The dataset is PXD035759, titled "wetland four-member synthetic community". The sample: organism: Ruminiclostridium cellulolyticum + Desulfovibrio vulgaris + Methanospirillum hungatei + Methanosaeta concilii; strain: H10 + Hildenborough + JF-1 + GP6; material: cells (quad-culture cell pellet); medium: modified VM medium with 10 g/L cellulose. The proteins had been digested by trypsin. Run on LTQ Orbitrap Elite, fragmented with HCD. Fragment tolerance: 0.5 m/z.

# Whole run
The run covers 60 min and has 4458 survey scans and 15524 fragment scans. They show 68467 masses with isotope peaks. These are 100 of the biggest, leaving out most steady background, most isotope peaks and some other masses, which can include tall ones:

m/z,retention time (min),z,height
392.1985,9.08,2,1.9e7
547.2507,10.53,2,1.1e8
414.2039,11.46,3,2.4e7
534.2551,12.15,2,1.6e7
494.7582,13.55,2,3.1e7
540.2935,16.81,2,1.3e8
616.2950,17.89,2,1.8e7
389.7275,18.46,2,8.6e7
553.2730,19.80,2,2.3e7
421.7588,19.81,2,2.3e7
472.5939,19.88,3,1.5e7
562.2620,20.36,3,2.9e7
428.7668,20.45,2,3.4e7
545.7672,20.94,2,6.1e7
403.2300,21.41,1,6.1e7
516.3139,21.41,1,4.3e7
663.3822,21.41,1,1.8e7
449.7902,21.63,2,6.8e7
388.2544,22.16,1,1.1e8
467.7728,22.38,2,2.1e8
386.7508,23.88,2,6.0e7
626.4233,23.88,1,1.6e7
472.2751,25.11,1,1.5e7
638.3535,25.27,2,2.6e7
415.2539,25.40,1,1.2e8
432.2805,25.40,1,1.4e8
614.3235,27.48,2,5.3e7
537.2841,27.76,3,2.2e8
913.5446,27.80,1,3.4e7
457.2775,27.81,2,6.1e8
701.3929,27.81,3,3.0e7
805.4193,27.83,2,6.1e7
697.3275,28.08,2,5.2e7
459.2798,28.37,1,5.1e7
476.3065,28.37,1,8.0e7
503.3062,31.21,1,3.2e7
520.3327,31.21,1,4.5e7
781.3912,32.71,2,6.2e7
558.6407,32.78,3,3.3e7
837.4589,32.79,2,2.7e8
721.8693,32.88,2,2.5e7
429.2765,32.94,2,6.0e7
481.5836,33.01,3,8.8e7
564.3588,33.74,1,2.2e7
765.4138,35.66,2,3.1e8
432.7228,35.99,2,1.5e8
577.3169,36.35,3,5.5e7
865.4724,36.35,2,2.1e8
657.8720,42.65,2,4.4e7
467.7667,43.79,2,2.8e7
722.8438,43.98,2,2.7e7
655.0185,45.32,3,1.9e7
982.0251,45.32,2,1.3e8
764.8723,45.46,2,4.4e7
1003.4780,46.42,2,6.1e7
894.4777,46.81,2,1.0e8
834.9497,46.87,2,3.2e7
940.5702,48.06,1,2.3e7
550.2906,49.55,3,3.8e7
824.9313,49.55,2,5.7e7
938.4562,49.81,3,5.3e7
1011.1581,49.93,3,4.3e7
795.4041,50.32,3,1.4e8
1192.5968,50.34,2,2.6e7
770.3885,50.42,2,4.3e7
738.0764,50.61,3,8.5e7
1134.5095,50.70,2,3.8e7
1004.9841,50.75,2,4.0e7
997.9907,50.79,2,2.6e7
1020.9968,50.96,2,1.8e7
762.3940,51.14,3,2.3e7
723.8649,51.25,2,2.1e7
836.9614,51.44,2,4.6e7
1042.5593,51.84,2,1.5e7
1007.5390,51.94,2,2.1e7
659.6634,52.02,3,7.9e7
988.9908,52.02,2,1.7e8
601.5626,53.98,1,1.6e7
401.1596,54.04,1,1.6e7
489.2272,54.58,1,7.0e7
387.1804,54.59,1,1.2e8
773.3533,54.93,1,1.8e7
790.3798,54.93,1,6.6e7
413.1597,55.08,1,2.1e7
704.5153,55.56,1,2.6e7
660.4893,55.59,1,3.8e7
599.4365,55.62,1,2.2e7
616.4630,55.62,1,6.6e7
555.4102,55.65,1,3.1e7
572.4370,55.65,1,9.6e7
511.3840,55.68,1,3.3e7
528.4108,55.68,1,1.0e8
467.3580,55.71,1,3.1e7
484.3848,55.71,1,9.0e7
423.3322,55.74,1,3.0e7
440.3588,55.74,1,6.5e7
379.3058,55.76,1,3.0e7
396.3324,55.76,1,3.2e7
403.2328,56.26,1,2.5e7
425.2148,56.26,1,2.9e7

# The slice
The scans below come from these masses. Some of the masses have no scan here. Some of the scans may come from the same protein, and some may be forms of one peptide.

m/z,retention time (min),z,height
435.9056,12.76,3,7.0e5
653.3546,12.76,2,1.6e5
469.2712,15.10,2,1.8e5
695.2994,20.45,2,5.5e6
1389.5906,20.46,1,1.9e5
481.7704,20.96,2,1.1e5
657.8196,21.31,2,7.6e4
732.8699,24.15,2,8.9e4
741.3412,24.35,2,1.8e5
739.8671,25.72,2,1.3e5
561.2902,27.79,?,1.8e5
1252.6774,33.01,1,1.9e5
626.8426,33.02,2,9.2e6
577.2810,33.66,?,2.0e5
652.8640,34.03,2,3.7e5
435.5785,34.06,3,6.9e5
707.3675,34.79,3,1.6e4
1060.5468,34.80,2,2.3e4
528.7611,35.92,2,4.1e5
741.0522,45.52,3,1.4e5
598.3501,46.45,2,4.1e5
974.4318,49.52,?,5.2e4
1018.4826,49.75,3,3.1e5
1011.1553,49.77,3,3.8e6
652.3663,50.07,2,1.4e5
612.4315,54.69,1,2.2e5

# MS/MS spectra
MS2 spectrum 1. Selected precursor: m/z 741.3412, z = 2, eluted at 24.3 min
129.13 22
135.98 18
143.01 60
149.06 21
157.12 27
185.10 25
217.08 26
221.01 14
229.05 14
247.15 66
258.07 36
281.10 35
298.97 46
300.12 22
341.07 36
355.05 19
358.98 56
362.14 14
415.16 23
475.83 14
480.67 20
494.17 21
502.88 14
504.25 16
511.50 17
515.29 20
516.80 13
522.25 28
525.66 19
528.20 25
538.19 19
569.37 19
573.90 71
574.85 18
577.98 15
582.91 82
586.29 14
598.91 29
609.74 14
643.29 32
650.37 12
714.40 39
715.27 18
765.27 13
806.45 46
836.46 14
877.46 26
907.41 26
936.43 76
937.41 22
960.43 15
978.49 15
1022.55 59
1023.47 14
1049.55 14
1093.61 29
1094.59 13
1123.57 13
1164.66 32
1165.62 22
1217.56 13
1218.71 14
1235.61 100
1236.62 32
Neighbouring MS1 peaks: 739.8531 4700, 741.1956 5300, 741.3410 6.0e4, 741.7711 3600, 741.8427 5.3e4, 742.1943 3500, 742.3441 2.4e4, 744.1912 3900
Explained peaks:
* 247.15 = y2
* 960.43 = y9
* 480.67 = y9(2+)
* 1123.57 = y10
* 143.01 = b2
* 258.07 = b3
* 522.25 = b5
* 650.37 = b6
* 765.27 = b7
* 936.43 = b9
* 1049.55 = b10
* 1164.66 = b11
* 582.91 = b11(2+)
* 1235.61 = b12
* 415.16 = y4-18
* 643.29 = y6-17
* 341.07 = b4-18
* 504.25 = b5-18
* 1217.56 = b12-18
* 494.17 = a5
* 135.98 = immonium Y
* 937.41 = b9 13C
* 1165.62 = b11 13C
* 1236.62 = b12 13C
Plausible peptides:
1) AADTYKDGNIDAID: confident, 99%

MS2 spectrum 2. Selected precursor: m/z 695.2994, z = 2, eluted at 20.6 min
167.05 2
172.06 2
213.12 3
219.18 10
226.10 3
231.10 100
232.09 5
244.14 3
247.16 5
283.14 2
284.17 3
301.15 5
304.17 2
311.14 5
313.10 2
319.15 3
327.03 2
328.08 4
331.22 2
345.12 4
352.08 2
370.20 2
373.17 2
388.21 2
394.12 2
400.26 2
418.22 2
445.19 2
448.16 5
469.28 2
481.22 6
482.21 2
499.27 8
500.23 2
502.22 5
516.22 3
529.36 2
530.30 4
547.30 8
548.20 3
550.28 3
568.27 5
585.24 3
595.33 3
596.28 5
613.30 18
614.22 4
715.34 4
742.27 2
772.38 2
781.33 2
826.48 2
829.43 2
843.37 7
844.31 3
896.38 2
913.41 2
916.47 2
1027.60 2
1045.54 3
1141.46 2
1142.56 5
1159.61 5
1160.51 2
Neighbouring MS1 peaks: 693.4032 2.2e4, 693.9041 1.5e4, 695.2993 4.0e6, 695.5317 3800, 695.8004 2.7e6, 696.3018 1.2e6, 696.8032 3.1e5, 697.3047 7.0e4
Explained peaks:
* 231.10 = y2
* 345.12 = y3
* 843.37 = y9
* 247.16 = b2
* 304.17 = b3
* 418.22 = b4
* 547.30 = b5
* 715.34 = b7
* 772.38 = b8
* 829.43 = b9
* 916.47 = b10
* 1045.54 = b11
* 1159.61 = b12
* 213.12 = y2-18
* 328.08 = y3-17
* 530.30 = b5-17
* 1027.60 = b11-18
* 1141.46 = b12-18
* 1142.56 = b12-17
* 219.18 = a2
* 548.20 = b5 13C
* 844.31 = y9 13C
* 1160.51 = b12 13C
Plausible peptides:
1) VFGNEPAGGSENPD: confident, 99%

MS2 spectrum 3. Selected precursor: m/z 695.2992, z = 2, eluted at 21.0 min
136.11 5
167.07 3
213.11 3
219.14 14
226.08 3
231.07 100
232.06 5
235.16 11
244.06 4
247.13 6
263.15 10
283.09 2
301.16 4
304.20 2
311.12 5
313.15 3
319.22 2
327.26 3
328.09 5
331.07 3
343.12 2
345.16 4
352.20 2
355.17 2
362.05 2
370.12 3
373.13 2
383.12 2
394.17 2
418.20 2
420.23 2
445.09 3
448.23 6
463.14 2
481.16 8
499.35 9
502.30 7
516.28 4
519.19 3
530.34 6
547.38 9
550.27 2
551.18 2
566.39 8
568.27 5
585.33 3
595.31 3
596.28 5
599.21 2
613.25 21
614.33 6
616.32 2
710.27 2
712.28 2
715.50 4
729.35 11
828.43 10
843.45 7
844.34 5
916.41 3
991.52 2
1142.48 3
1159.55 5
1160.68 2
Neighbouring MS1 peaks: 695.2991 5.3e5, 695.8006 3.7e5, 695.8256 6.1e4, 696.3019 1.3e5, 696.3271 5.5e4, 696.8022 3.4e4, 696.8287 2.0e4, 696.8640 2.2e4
The same precursor as scan 2 and at about the same time. Shared peaks include that scan's b4, b5, b7, b10, b12, y2, y3 and y9.
Explained peaks:
* 231.07 = y2
* 345.16 = y3
* 843.45 = y9
* 247.13 = b2
* 304.20 = b3
* 418.20 = b4
* 547.38 = b5
* 715.50 = b7
* 916.41 = b10
* 1159.55 = b12
* 213.11 = y2-18
* 327.26 = y3-18
* 328.09 = y3-17
* 729.35 = y8-17
* 530.34 = b5-17
* 1142.48 = b12-17
* 219.14 = a2
* 616.32 = a6
* 844.34 = y9 13C
* 1160.68 = b12 13C
Plausible peptides:
1) VFGNEPAGGSENPD: confident, 99%

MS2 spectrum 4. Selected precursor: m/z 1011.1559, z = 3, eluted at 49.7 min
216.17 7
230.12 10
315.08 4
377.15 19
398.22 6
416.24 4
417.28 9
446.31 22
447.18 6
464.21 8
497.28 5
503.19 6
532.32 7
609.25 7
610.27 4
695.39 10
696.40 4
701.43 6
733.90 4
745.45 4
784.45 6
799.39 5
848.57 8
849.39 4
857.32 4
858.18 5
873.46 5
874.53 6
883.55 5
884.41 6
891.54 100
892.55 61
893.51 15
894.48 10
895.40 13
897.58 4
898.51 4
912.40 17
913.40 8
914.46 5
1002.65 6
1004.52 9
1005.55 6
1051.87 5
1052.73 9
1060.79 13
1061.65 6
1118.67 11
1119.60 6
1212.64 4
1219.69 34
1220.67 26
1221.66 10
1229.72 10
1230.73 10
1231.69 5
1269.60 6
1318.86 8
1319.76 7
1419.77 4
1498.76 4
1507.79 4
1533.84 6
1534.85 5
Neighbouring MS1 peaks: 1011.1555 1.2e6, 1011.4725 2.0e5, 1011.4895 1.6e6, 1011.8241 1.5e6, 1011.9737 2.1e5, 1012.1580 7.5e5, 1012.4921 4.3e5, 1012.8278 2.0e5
Explained peaks:
* 417.28 = y4
* 532.32 = y5
* 695.39 = y6
* 891.54 = y8
* 1004.52 = y9
* 1118.67 = y10
* 1219.69 = y11
* 1318.86 = y12
* 1419.77 = y13
* 1533.84 = y14
* 1060.79 = y20(2+)
* 230.12 = b2
* 377.15 = b3
* 464.21 = b4
* 799.39 = b7
* 912.40 = b8
* 1498.76 = b14
* 873.46 = y8-18
* 874.53 = y8-17
* 609.25 = b5-18
* 895.40 = b8-17
* 848.57 = b16-18(2+)
* 884.41 = a8
* 446.31 = y8(2+) or b4-18
* 696.40 = y6 13C
* 892.55 = y8 13C
* 913.40 = b8 13C
* 1220.67 = y11 13C
* 1319.76 = y12 13C
* 1534.85 = y14 13C
Plausible peptides:
1) NDFSYDGLPTTSTVNTVTNIPVYDNGVK: confident, 99%

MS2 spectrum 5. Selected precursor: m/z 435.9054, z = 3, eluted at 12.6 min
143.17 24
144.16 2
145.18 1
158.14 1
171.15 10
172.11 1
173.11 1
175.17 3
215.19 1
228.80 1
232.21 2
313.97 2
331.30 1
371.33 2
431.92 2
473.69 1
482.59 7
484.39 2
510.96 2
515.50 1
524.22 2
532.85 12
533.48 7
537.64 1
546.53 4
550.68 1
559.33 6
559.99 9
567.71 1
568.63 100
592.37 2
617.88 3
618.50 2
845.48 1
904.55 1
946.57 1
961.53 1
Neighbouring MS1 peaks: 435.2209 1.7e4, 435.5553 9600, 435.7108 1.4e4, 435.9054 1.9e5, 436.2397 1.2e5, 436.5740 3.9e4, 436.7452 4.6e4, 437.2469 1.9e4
Explained peaks:
* 175.17 = y1
* 482.59 = y8(2+)
* 532.85 = y9(2+)
* 568.63 = y10(2+)
* 617.88 = y11(2+)
* 171.15 = b2
* 559.33 = y10-18(2+)
* 143.17 = a2
Plausible peptides:
1) AVATTNRNFVGR: confident, 99%

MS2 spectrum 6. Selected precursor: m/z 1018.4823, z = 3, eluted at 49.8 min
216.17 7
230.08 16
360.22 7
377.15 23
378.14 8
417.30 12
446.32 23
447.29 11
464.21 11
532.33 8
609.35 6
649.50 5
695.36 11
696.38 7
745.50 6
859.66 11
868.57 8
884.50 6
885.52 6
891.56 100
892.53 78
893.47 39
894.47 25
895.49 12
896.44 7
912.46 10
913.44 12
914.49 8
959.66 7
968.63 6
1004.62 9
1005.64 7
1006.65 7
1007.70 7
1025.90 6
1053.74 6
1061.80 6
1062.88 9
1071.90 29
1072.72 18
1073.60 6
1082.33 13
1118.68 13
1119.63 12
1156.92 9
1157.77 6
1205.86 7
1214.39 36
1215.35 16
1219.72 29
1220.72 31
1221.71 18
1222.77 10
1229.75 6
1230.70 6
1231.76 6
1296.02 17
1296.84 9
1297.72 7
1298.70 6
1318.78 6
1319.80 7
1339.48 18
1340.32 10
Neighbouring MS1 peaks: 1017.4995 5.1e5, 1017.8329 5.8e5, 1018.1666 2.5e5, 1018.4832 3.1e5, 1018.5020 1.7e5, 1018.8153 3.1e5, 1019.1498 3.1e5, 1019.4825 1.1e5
Explained peaks: nothing assigned
Plausible peptides: unknown

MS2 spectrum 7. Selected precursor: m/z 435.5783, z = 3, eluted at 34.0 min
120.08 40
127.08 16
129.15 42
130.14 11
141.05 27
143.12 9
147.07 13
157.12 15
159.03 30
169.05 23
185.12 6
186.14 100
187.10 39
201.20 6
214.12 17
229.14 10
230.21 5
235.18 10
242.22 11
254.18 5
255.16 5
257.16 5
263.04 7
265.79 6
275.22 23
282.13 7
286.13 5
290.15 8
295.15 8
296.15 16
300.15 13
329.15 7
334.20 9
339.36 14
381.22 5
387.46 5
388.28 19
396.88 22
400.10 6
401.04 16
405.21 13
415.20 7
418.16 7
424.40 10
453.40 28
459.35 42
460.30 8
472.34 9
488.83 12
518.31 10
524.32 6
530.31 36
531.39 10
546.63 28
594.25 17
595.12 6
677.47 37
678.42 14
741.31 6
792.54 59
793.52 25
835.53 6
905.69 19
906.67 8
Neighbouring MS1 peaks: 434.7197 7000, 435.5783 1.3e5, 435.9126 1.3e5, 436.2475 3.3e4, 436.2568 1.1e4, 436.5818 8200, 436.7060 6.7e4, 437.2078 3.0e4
Explained peaks:
* 147.07 = y1
* 275.22 = y2
* 388.28 = y3
* 459.35 = y4
* 530.31 = y5
* 265.79 = y5(2+)
* 677.47 = y6
* 339.36 = y6(2+)
* 792.54 = y7
* 396.88 = y7(2+)
* 905.69 = y8
* 453.40 = y8(2+)
* 488.83 = y9(2+)
* 546.63 = y10(2+)
* 214.12 = b2
* 329.15 = b3
* 400.10 = b4
* 129.15 = y1-18
* 186.14 = a2
* 120.08 = immonium F
* 460.30 = y4 13C
* 531.39 = y5 13C
* 678.42 = y6 13C
* 793.52 = y7 13C
* 906.67 = y8 13C
Plausible peptides:
1) NVDALDFAALKK: confident, 99%

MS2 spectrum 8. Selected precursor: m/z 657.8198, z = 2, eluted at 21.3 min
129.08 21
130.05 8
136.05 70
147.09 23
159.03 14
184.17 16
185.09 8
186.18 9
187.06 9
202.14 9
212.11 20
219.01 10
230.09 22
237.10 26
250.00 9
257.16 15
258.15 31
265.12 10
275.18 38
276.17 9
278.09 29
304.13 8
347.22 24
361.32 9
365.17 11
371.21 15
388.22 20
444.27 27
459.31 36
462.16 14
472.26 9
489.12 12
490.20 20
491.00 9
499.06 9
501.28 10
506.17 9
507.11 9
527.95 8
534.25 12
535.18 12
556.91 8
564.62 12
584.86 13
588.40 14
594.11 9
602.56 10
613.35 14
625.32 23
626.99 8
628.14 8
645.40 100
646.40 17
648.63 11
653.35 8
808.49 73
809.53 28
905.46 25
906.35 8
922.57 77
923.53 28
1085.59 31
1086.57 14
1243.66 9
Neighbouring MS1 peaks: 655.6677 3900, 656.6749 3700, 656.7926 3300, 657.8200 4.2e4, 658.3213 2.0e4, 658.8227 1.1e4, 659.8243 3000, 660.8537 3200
Explained peaks:
* 147.09 = y1
* 275.18 = y2
* 388.22 = y3
* 459.31 = y4
* 588.40 = y5
* 645.40 = y6
* 808.49 = y7
* 922.57 = y8
* 1085.59 = y9
* 1243.66 = y11
* 129.08 = b2
* 230.09 = b3
* 507.11 = b5
* 257.16 = y2-18
* 258.15 = y2-17
* 371.21 = y3-17
* 905.46 = y8-17
* 212.11 = b3-18
* 490.20 = b5-17
* 653.35 = b6-17
* 202.14 = a3
* 365.17 = a4
* 136.05 = immonium Y
* 646.40 = y6 13C
* 809.53 = y7 13C
* 906.35 = y8-17 13C
* 923.53 = y8 13C
* 1086.57 = y9 13C
Plausible peptides:
1) AGTYNYGEALQK: confident, 99%

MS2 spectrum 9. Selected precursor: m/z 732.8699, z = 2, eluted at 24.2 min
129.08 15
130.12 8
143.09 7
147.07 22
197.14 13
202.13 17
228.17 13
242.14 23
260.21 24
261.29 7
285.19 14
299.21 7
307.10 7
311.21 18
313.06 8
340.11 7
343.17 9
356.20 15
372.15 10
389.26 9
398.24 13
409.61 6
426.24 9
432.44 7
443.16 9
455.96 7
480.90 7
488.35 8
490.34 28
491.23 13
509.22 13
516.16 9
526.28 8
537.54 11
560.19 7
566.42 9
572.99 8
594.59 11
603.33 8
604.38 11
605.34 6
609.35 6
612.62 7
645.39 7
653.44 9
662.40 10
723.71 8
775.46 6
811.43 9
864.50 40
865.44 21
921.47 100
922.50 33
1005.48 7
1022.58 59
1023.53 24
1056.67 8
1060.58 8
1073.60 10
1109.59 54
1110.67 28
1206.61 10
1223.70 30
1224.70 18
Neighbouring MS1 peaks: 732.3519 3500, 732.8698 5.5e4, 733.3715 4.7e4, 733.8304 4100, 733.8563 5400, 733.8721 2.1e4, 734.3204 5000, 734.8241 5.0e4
Explained peaks:
* 147.07 = y1
* 260.21 = y2
* 389.26 = y3
* 490.34 = y4
* 653.44 = y5
* 864.50 = y7
* 921.47 = y8
* 1022.58 = y9
* 1109.59 = y10
* 1223.70 = y11
* 129.08 = b2
* 242.14 = b3
* 356.20 = b4
* 443.16 = b5
* 372.15 = y3-17
* 1005.48 = y9-17
* 1206.61 = y11-17
* 426.24 = b5-17
* 526.28 = b6-18
* 865.44 = y7 13C
* 922.50 = y8 13C
* 1023.53 = y9 13C
* 1110.67 = y10 13C
* 1224.70 = y11 13C
Plausible peptides:
1) AGLNSTGPNYTEIK: confident, 99%

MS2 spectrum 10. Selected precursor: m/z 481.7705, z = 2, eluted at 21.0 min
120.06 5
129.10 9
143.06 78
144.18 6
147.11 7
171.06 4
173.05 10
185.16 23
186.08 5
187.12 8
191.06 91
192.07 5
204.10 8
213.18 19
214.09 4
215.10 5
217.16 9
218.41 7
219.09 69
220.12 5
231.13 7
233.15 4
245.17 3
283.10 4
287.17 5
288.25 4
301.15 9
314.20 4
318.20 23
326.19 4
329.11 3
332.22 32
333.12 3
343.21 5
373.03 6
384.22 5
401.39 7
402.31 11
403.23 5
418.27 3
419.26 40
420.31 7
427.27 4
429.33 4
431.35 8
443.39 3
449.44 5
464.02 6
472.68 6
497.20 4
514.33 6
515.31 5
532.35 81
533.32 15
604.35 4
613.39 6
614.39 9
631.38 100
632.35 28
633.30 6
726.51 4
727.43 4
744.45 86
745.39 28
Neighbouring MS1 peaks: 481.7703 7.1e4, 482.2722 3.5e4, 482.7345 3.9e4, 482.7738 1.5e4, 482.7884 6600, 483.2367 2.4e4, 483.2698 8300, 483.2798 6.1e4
Explained peaks:
* 147.11 = y1
* 204.10 = y2
* 318.20 = y3
* 419.26 = y4
* 532.35 = y5
* 631.38 = y6
* 744.45 = y7
* 219.09 = b2
* 332.22 = b3
* 431.35 = b4
* 129.10 = y1-18
* 187.12 = y2-17
* 301.15 = y3-17
* 402.31 = y4-17
* 514.33 = y5-18
* 613.39 = y6-18
* 614.39 = y6-17
* 726.51 = y7-18
* 314.20 = b3-18
* 191.06 = a2
* 420.31 = y4 13C
* 533.32 = y5 13C
* 632.35 = y6 13C
* 745.39 = y7 13C
Plausible peptides:
1) SMIVLTNGK: confident, 99%

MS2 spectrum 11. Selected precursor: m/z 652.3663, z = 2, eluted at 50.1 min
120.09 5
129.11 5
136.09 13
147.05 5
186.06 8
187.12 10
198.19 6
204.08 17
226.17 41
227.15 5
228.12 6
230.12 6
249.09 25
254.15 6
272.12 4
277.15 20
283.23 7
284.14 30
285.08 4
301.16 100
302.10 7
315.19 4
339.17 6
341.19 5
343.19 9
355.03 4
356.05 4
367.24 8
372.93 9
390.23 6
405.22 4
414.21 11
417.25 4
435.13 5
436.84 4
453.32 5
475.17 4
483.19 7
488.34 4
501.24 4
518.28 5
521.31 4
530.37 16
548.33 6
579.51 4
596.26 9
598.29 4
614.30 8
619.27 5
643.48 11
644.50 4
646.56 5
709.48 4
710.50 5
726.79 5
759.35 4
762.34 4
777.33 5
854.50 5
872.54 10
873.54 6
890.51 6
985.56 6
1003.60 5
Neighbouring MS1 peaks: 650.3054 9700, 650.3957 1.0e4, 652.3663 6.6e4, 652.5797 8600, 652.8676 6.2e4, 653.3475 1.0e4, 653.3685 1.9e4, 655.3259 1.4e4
Explained peaks:
* 204.08 = y2
* 301.16 = y3
* 414.21 = y4
* 277.15 = b2
* 390.23 = b3
* 548.33 = b5
* 762.34 = b7
* 890.51 = b8
* 1003.60 = b9
* 186.06 = y2-18
* 187.12 = y2-17
* 283.23 = y3-18
* 284.14 = y3-17
* 530.37 = b5-18
* 872.54 = b8-18
* 985.56 = b9-18
* 249.09 = a2
Plausible peptides:
1) YLLGTITQLPQG: confident, 99%

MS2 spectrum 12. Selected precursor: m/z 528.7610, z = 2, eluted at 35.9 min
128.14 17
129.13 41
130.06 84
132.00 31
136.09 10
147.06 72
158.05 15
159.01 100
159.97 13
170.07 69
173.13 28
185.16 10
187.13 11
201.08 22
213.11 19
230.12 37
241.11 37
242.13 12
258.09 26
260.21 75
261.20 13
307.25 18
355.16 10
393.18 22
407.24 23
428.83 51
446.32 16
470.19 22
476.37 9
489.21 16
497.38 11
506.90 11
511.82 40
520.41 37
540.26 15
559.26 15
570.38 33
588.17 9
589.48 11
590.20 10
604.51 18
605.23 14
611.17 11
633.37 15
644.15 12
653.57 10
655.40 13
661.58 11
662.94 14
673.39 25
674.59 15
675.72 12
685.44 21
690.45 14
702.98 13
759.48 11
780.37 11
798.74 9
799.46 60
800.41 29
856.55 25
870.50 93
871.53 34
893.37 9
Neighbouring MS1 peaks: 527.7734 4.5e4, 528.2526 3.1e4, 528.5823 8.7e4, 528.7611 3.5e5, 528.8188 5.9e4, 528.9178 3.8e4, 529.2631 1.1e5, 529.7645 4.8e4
Explained peaks:
* 147.06 = y1
* 260.21 = y2
* 407.24 = y3
* 570.38 = y4
* 685.44 = y5
* 799.46 = y6
* 870.50 = y7
* 258.09 = b2
* 129.13 = y1-18
* 355.16 = b3-17
* 470.19 = b4-17
* 780.37 = b6-17
* 893.37 = b7-17
* 230.12 = a2
* 136.09 = immonium Y
* 800.41 = y6 13C
* 871.53 = y7 13C
Plausible peptides:
1) WANDYFIK: confident, 99%

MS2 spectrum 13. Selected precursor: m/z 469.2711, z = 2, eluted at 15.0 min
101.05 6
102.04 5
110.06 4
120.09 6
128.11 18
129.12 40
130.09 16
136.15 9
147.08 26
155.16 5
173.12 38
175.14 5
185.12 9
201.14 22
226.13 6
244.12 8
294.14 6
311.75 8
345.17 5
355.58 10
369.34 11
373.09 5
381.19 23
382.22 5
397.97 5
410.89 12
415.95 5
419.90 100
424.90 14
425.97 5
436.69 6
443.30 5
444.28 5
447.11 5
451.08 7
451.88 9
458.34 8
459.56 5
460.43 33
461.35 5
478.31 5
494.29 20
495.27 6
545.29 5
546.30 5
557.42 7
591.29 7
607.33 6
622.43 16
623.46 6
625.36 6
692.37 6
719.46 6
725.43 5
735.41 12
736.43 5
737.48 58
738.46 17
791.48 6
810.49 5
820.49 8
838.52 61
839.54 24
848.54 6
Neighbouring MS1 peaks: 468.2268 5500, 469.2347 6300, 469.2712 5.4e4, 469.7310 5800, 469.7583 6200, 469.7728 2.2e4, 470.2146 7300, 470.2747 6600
Explained peaks:
* 147.08 = y1
* 294.14 = y2
* 381.19 = y3
* 494.29 = y4
* 622.43 = y5
* 311.75 = y5(2+)
* 737.48 = y6
* 369.34 = y6(2+)
* 838.52 = y7
* 419.90 = y7(2+)
* 201.14 = b2
* 444.28 = b4
* 557.42 = b5
* 791.48 = b7
* 129.12 = y1-18
* 719.46 = y6-18
* 820.49 = y7-18
* 410.89 = y7-18(2+)
* 173.12 = a2
* 460.43 = precursor-18(2+)
* 120.09 = immonium F
* 382.22 = y3 13C
* 495.27 = y4 13C
* 623.46 = y5 13C
* 738.46 = y6 13C
* 839.54 = y7 13C
Plausible peptides:
1) VTDKISFK: confident, 99%

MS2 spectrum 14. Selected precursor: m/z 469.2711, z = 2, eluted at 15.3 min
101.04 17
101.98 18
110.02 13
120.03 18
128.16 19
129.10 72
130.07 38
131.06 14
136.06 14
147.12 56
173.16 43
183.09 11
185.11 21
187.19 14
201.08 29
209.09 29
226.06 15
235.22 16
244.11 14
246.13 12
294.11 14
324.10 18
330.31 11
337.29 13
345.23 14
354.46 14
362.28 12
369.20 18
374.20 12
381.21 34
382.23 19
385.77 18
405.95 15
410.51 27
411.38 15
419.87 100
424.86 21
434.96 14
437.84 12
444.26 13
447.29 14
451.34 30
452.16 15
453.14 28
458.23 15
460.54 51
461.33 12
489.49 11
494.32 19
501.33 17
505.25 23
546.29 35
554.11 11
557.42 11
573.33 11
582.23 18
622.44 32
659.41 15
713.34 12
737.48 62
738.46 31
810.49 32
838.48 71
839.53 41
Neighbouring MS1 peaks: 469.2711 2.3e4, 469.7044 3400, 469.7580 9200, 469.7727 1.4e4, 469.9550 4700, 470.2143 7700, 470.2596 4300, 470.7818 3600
Same precursor as scan 13 and at about the same time. The peaks in common include scan 13's y2, y3, y4, y5, y6, y6(2+), y7 and y7(2+).
Explained peaks:
* 147.12 = y1
* 294.11 = y2
* 381.21 = y3
* 494.32 = y4
* 622.44 = y5
* 737.48 = y6
* 369.20 = y6(2+)
* 838.48 = y7
* 419.87 = y7(2+)
* 201.08 = b2
* 444.26 = b4
* 557.42 = b5
* 129.10 = y1-18
* 183.09 = b2-18
* 173.16 = a2
* 460.54 = precursor-18(2+)
* 120.03 = immonium F
* 738.46 = y6 13C
* 839.53 = y7 13C
Plausible peptides:
1) VTDKISFK: confident, 99%

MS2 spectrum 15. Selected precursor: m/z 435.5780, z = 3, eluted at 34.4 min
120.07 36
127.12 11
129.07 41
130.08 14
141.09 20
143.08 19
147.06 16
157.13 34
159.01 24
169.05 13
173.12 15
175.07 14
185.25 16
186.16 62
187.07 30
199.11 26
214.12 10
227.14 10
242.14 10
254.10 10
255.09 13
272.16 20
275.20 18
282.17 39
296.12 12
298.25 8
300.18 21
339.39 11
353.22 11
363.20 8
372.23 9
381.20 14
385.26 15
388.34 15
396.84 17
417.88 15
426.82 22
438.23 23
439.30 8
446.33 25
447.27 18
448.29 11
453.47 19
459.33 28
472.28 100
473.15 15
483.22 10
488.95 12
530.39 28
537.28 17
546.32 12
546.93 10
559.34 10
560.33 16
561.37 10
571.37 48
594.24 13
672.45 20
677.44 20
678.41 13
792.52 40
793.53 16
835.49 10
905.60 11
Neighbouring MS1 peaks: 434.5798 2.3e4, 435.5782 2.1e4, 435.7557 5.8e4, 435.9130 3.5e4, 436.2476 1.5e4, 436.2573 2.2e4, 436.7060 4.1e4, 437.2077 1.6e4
The same precursor as scan 7 and at about the same time. Shared peaks include that scan's y6, y6(2+), y7, y7(2+), y8, y8(2+), y9(2+) and y10(2+).
Explained peaks:
* 147.06 = y1
* 275.20 = y2
* 388.34 = y3
* 459.33 = y4
* 530.39 = y5
* 677.44 = y6
* 339.39 = y6(2+)
* 792.52 = y7
* 396.84 = y7(2+)
* 905.60 = y8
* 453.47 = y8(2+)
* 488.95 = y9(2+)
* 546.32 = y10(2+)
* 214.12 = b2
* 129.07 = y1-18
* 186.16 = a2
* 372.23 = a4
* 120.07 = immonium F
* 793.53 = y7 13C
Plausible peptides:
1) NVDALDFAALKK: confident, 99%

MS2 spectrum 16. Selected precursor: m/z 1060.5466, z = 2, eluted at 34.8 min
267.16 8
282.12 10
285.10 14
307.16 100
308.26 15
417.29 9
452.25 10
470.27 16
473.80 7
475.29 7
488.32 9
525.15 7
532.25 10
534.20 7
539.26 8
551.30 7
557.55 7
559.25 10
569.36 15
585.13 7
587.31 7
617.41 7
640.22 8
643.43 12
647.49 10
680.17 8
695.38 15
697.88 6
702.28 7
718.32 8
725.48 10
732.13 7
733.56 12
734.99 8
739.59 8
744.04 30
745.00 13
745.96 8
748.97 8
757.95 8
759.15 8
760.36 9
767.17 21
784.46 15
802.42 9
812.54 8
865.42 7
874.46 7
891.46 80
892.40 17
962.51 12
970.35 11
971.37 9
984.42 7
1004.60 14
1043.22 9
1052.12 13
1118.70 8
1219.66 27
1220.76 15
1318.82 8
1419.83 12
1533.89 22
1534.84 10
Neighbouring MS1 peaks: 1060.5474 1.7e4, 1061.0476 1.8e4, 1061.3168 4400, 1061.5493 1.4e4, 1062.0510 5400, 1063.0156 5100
Relative to scan 4, this peptide measures about 911.37 Da lighter. The peaks in common include scan 4's y6, y8, y9, y10, y11, y12, y13 and y14. Moved by the same mass: scan 4's b14 to 587.31 (b6 here).
Explained peaks:
* 417.29 = y4
* 532.25 = y5
* 695.38 = y6
* 891.46 = y8
* 1004.60 = y9
* 1118.70 = y10
* 1219.66 = y11
* 1318.82 = y12
* 1419.83 = y13
* 1533.89 = y14
* 488.32 = b5
* 587.31 = b6
* 802.42 = b8
* 874.46 = y8-17
* 282.12 = b3-18
* 470.27 = b5-18
* 569.36 = b6-18
* 784.46 = b8-18
* 984.42 = b10-18
* 892.40 = y8 13C
* 1220.76 = y11 13C
* 1534.84 = y14 13C
Plausible peptides:
1) PTTSTVNTVTNIPVYDNGVK: confident, 99%

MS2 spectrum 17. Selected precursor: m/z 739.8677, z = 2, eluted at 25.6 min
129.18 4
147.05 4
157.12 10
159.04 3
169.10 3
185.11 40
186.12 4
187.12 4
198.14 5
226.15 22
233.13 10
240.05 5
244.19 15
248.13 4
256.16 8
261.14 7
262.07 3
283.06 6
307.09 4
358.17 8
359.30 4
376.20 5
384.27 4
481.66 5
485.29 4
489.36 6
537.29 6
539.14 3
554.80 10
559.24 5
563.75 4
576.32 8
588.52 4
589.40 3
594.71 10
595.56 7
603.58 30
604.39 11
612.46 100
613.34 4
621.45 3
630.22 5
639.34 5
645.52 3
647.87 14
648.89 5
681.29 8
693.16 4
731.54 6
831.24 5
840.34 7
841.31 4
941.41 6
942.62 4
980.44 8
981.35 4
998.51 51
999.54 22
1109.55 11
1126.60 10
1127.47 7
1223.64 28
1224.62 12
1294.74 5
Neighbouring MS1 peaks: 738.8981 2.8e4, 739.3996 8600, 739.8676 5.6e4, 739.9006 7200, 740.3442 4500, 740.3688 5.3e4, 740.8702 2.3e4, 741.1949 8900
Explained peaks:
* 147.05 = y1
* 244.19 = y2
* 358.17 = y3
* 576.32 = y4
* 840.34 = y6
* 941.41 = y7
* 998.51 = y8
* 1126.60 = y9
* 563.75 = y9(2+)
* 1223.64 = y10
* 612.46 = y10(2+)
* 1294.74 = y11
* 647.87 = y11(2+)
* 185.11 = b2
* 256.16 = b3
* 639.34 = b7
* 129.18 = y1-18
* 226.15 = y2-18
* 559.24 = y4-17
* 980.44 = y8-18
* 1109.55 = y9-17
* 554.80 = y9-18(2+)
* 603.58 = y10-18(2+)
* 621.45 = b7-18
* 157.12 = a2
* 841.31 = y6 13C
* 999.54 = y8 13C
* 1127.47 = y9 13C
* 1224.62 = y10 13C
Plausible peptides:
1) IAAPQGTTYW(diox)NPK: probable, 90%

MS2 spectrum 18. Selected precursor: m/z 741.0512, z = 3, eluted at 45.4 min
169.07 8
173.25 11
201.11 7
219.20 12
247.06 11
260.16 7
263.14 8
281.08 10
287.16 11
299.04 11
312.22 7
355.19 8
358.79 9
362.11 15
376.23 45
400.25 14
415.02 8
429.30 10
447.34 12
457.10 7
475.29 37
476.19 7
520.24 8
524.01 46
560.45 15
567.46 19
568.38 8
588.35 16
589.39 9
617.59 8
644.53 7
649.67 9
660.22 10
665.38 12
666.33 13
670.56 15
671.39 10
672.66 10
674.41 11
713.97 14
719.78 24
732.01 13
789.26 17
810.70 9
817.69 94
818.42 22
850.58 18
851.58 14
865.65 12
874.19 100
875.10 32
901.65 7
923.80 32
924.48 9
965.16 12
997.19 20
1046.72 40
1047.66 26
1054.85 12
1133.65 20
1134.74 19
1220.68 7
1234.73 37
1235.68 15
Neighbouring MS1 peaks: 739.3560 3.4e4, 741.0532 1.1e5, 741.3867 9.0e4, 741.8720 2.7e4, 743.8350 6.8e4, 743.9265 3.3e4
Explained peaks:
* 666.33 = y5
* 850.58 = y7
* 1046.72 = y9
* 524.01 = y9(2+)
* 1133.65 = y10
* 567.46 = y10(2+)
* 1234.73 = y11
* 674.41 = y12(2+)
* 732.01 = y13(2+)
* 789.26 = y14(2+)
* 817.69 = y15(2+)
* 874.19 = y16(2+)
* 923.80 = y17(2+)
* 997.19 = y18(2+)
* 1054.85 = y19(2+)
* 376.23 = b3
* 475.29 = b4
* 201.11 = a2
* 588.35 = b5 or b11(2+)
* 665.38 = y18(3+) or y12-18(2+)
* 476.19 = b4 13C
* 1047.66 = y9 13C
* 1235.68 = y11 13C
Plausible peptides:
1) LDM(ox)VLGNDITSPVAIKEFDK: confident, 99%

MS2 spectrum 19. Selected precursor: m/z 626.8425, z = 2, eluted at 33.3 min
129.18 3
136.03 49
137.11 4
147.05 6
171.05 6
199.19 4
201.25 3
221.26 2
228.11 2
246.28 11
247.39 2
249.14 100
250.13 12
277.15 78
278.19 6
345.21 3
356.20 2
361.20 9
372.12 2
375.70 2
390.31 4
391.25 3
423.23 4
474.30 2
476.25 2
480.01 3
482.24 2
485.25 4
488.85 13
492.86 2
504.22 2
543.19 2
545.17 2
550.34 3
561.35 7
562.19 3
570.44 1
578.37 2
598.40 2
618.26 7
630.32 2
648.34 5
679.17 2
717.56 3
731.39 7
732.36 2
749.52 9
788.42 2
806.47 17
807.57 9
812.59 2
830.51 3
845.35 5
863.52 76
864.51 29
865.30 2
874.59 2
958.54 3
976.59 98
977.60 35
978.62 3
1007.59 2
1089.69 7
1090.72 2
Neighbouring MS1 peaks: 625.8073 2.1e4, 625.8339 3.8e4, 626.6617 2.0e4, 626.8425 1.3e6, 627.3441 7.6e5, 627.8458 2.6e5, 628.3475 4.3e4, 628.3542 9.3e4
Explained peaks:
* 147.05 = y1
* 246.28 = y2
* 361.20 = y3
* 474.30 = y4
* 561.35 = y5
* 648.34 = y6
* 749.52 = y7
* 806.47 = y8
* 863.52 = y9
* 976.59 = y10
* 488.85 = y10(2+)
* 1089.69 = y11
* 277.15 = b2
* 390.31 = b3
* 1007.59 = b10
* 129.18 = y1-18
* 731.39 = y7-18
* 788.42 = y8-18
* 958.54 = y10-18
* 372.12 = b3-18
* 249.14 = a2
* 562.19 = y5 13C
* 807.57 = y8 13C
* 864.51 = y9 13C
* 977.60 = y10 13C
* 1090.72 = y11 13C
Plausible peptides:
1) YLLGGTSSIDVK: confident, 99%

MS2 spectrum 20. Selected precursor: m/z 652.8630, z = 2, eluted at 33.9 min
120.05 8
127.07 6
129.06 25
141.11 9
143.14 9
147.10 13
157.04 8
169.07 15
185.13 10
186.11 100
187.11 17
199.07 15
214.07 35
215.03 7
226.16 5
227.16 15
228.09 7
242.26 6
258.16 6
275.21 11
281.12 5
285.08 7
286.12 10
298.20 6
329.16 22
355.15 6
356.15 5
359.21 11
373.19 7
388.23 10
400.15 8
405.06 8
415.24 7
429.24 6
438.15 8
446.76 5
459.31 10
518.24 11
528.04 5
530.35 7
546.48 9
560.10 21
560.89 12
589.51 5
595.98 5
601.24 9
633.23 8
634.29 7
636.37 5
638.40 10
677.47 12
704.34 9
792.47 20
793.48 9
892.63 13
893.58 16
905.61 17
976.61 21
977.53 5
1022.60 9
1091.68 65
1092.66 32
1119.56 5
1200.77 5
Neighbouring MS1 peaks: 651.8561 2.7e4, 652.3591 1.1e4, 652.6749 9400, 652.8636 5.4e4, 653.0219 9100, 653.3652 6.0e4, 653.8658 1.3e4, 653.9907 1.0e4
The same neutral mass as scan 15, at another charge and at about the same time. The peaks in common include that scan's y2, y3, y4, y5, y6, y7, y8 and y10(2+).
Explained peaks:
* 147.10 = y1
* 275.21 = y2
* 388.23 = y3
* 459.31 = y4
* 530.35 = y5
* 677.47 = y6
* 792.47 = y7
* 905.61 = y8
* 976.61 = y9
* 1091.68 = y10
* 546.48 = y10(2+)
* 595.98 = y11(2+)
* 214.07 = b2
* 329.16 = b3
* 400.15 = b4
* 129.06 = y1-18
* 258.16 = y2-17
* 186.11 = a2
* 120.05 = immonium F
* 793.48 = y7 13C
* 977.53 = y9 13C
* 1092.66 = y10 13C
Plausible peptides:
1) NVDALDFAALKK: confident, 99%

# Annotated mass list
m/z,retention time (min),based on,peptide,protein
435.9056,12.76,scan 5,AVATTNRNFVGR,leuC
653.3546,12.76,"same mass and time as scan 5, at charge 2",AVATTNRNFVGR,leuC
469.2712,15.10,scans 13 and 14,VTDKISFK,celCCG
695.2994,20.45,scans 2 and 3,VFGNEPAGGSENPD,celCCG
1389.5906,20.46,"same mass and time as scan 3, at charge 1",VFGNEPAGGSENPD,celCCG
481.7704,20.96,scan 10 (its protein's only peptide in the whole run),SMIVLTNGK,AMP-dependent synthetase and ligase (B8I8N5) (rests on one peptide)
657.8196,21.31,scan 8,AGTYNYGEALQK,celCCG
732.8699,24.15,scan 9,AGLNSTGPNYTEIK,celCCG
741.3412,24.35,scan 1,AADTYKDGNIDAID,celCCG
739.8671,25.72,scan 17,IAAPQGTTYW(diox)NPK,celCCG
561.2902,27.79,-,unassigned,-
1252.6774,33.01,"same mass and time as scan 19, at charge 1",YLLGGTSSIDVK,celCCG
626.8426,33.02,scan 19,YLLGGTSSIDVK,celCCG
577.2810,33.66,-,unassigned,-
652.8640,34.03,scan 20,NVDALDFAALKK,celCCG
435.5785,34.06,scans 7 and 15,NVDALDFAALKK,celCCG
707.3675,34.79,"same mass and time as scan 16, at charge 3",PTTSTVNTVTNIPVYDNGVK,celCCG
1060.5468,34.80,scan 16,PTTSTVNTVTNIPVYDNGVK,celCCG
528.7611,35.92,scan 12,WANDYFIK,celCCG
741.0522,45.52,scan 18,LDM(ox)VLGNDITSPVAIKEFDK,leuC
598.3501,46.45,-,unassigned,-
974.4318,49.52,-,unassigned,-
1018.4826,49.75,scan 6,unassigned,-
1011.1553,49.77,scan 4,NDFSYDGLPTTSTVNTVTNIPVYDNGVK,celCCG
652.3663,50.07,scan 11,YLLGTITQLPQG,celCCG
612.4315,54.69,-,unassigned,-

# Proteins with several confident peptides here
- Scans 1, 2, 3, 4, 7, 8, 9, 11, 12, 13, 14, 15, 16, 17, 19 and 20: 12 peptides of Endoglucanase G (celCCG, P37700). These scans cover residues 36-47, 134-141, 498-511, 524-531, 603-657, 670-707 and 714-725 of its 725 residues.
- Scans 5 and 18: 2 peptides of 3-isopropylmalate dehydratase large subunit (leuC, B8I4G0). These scans cover residues 29-48 and 377-388 of its 419 residues.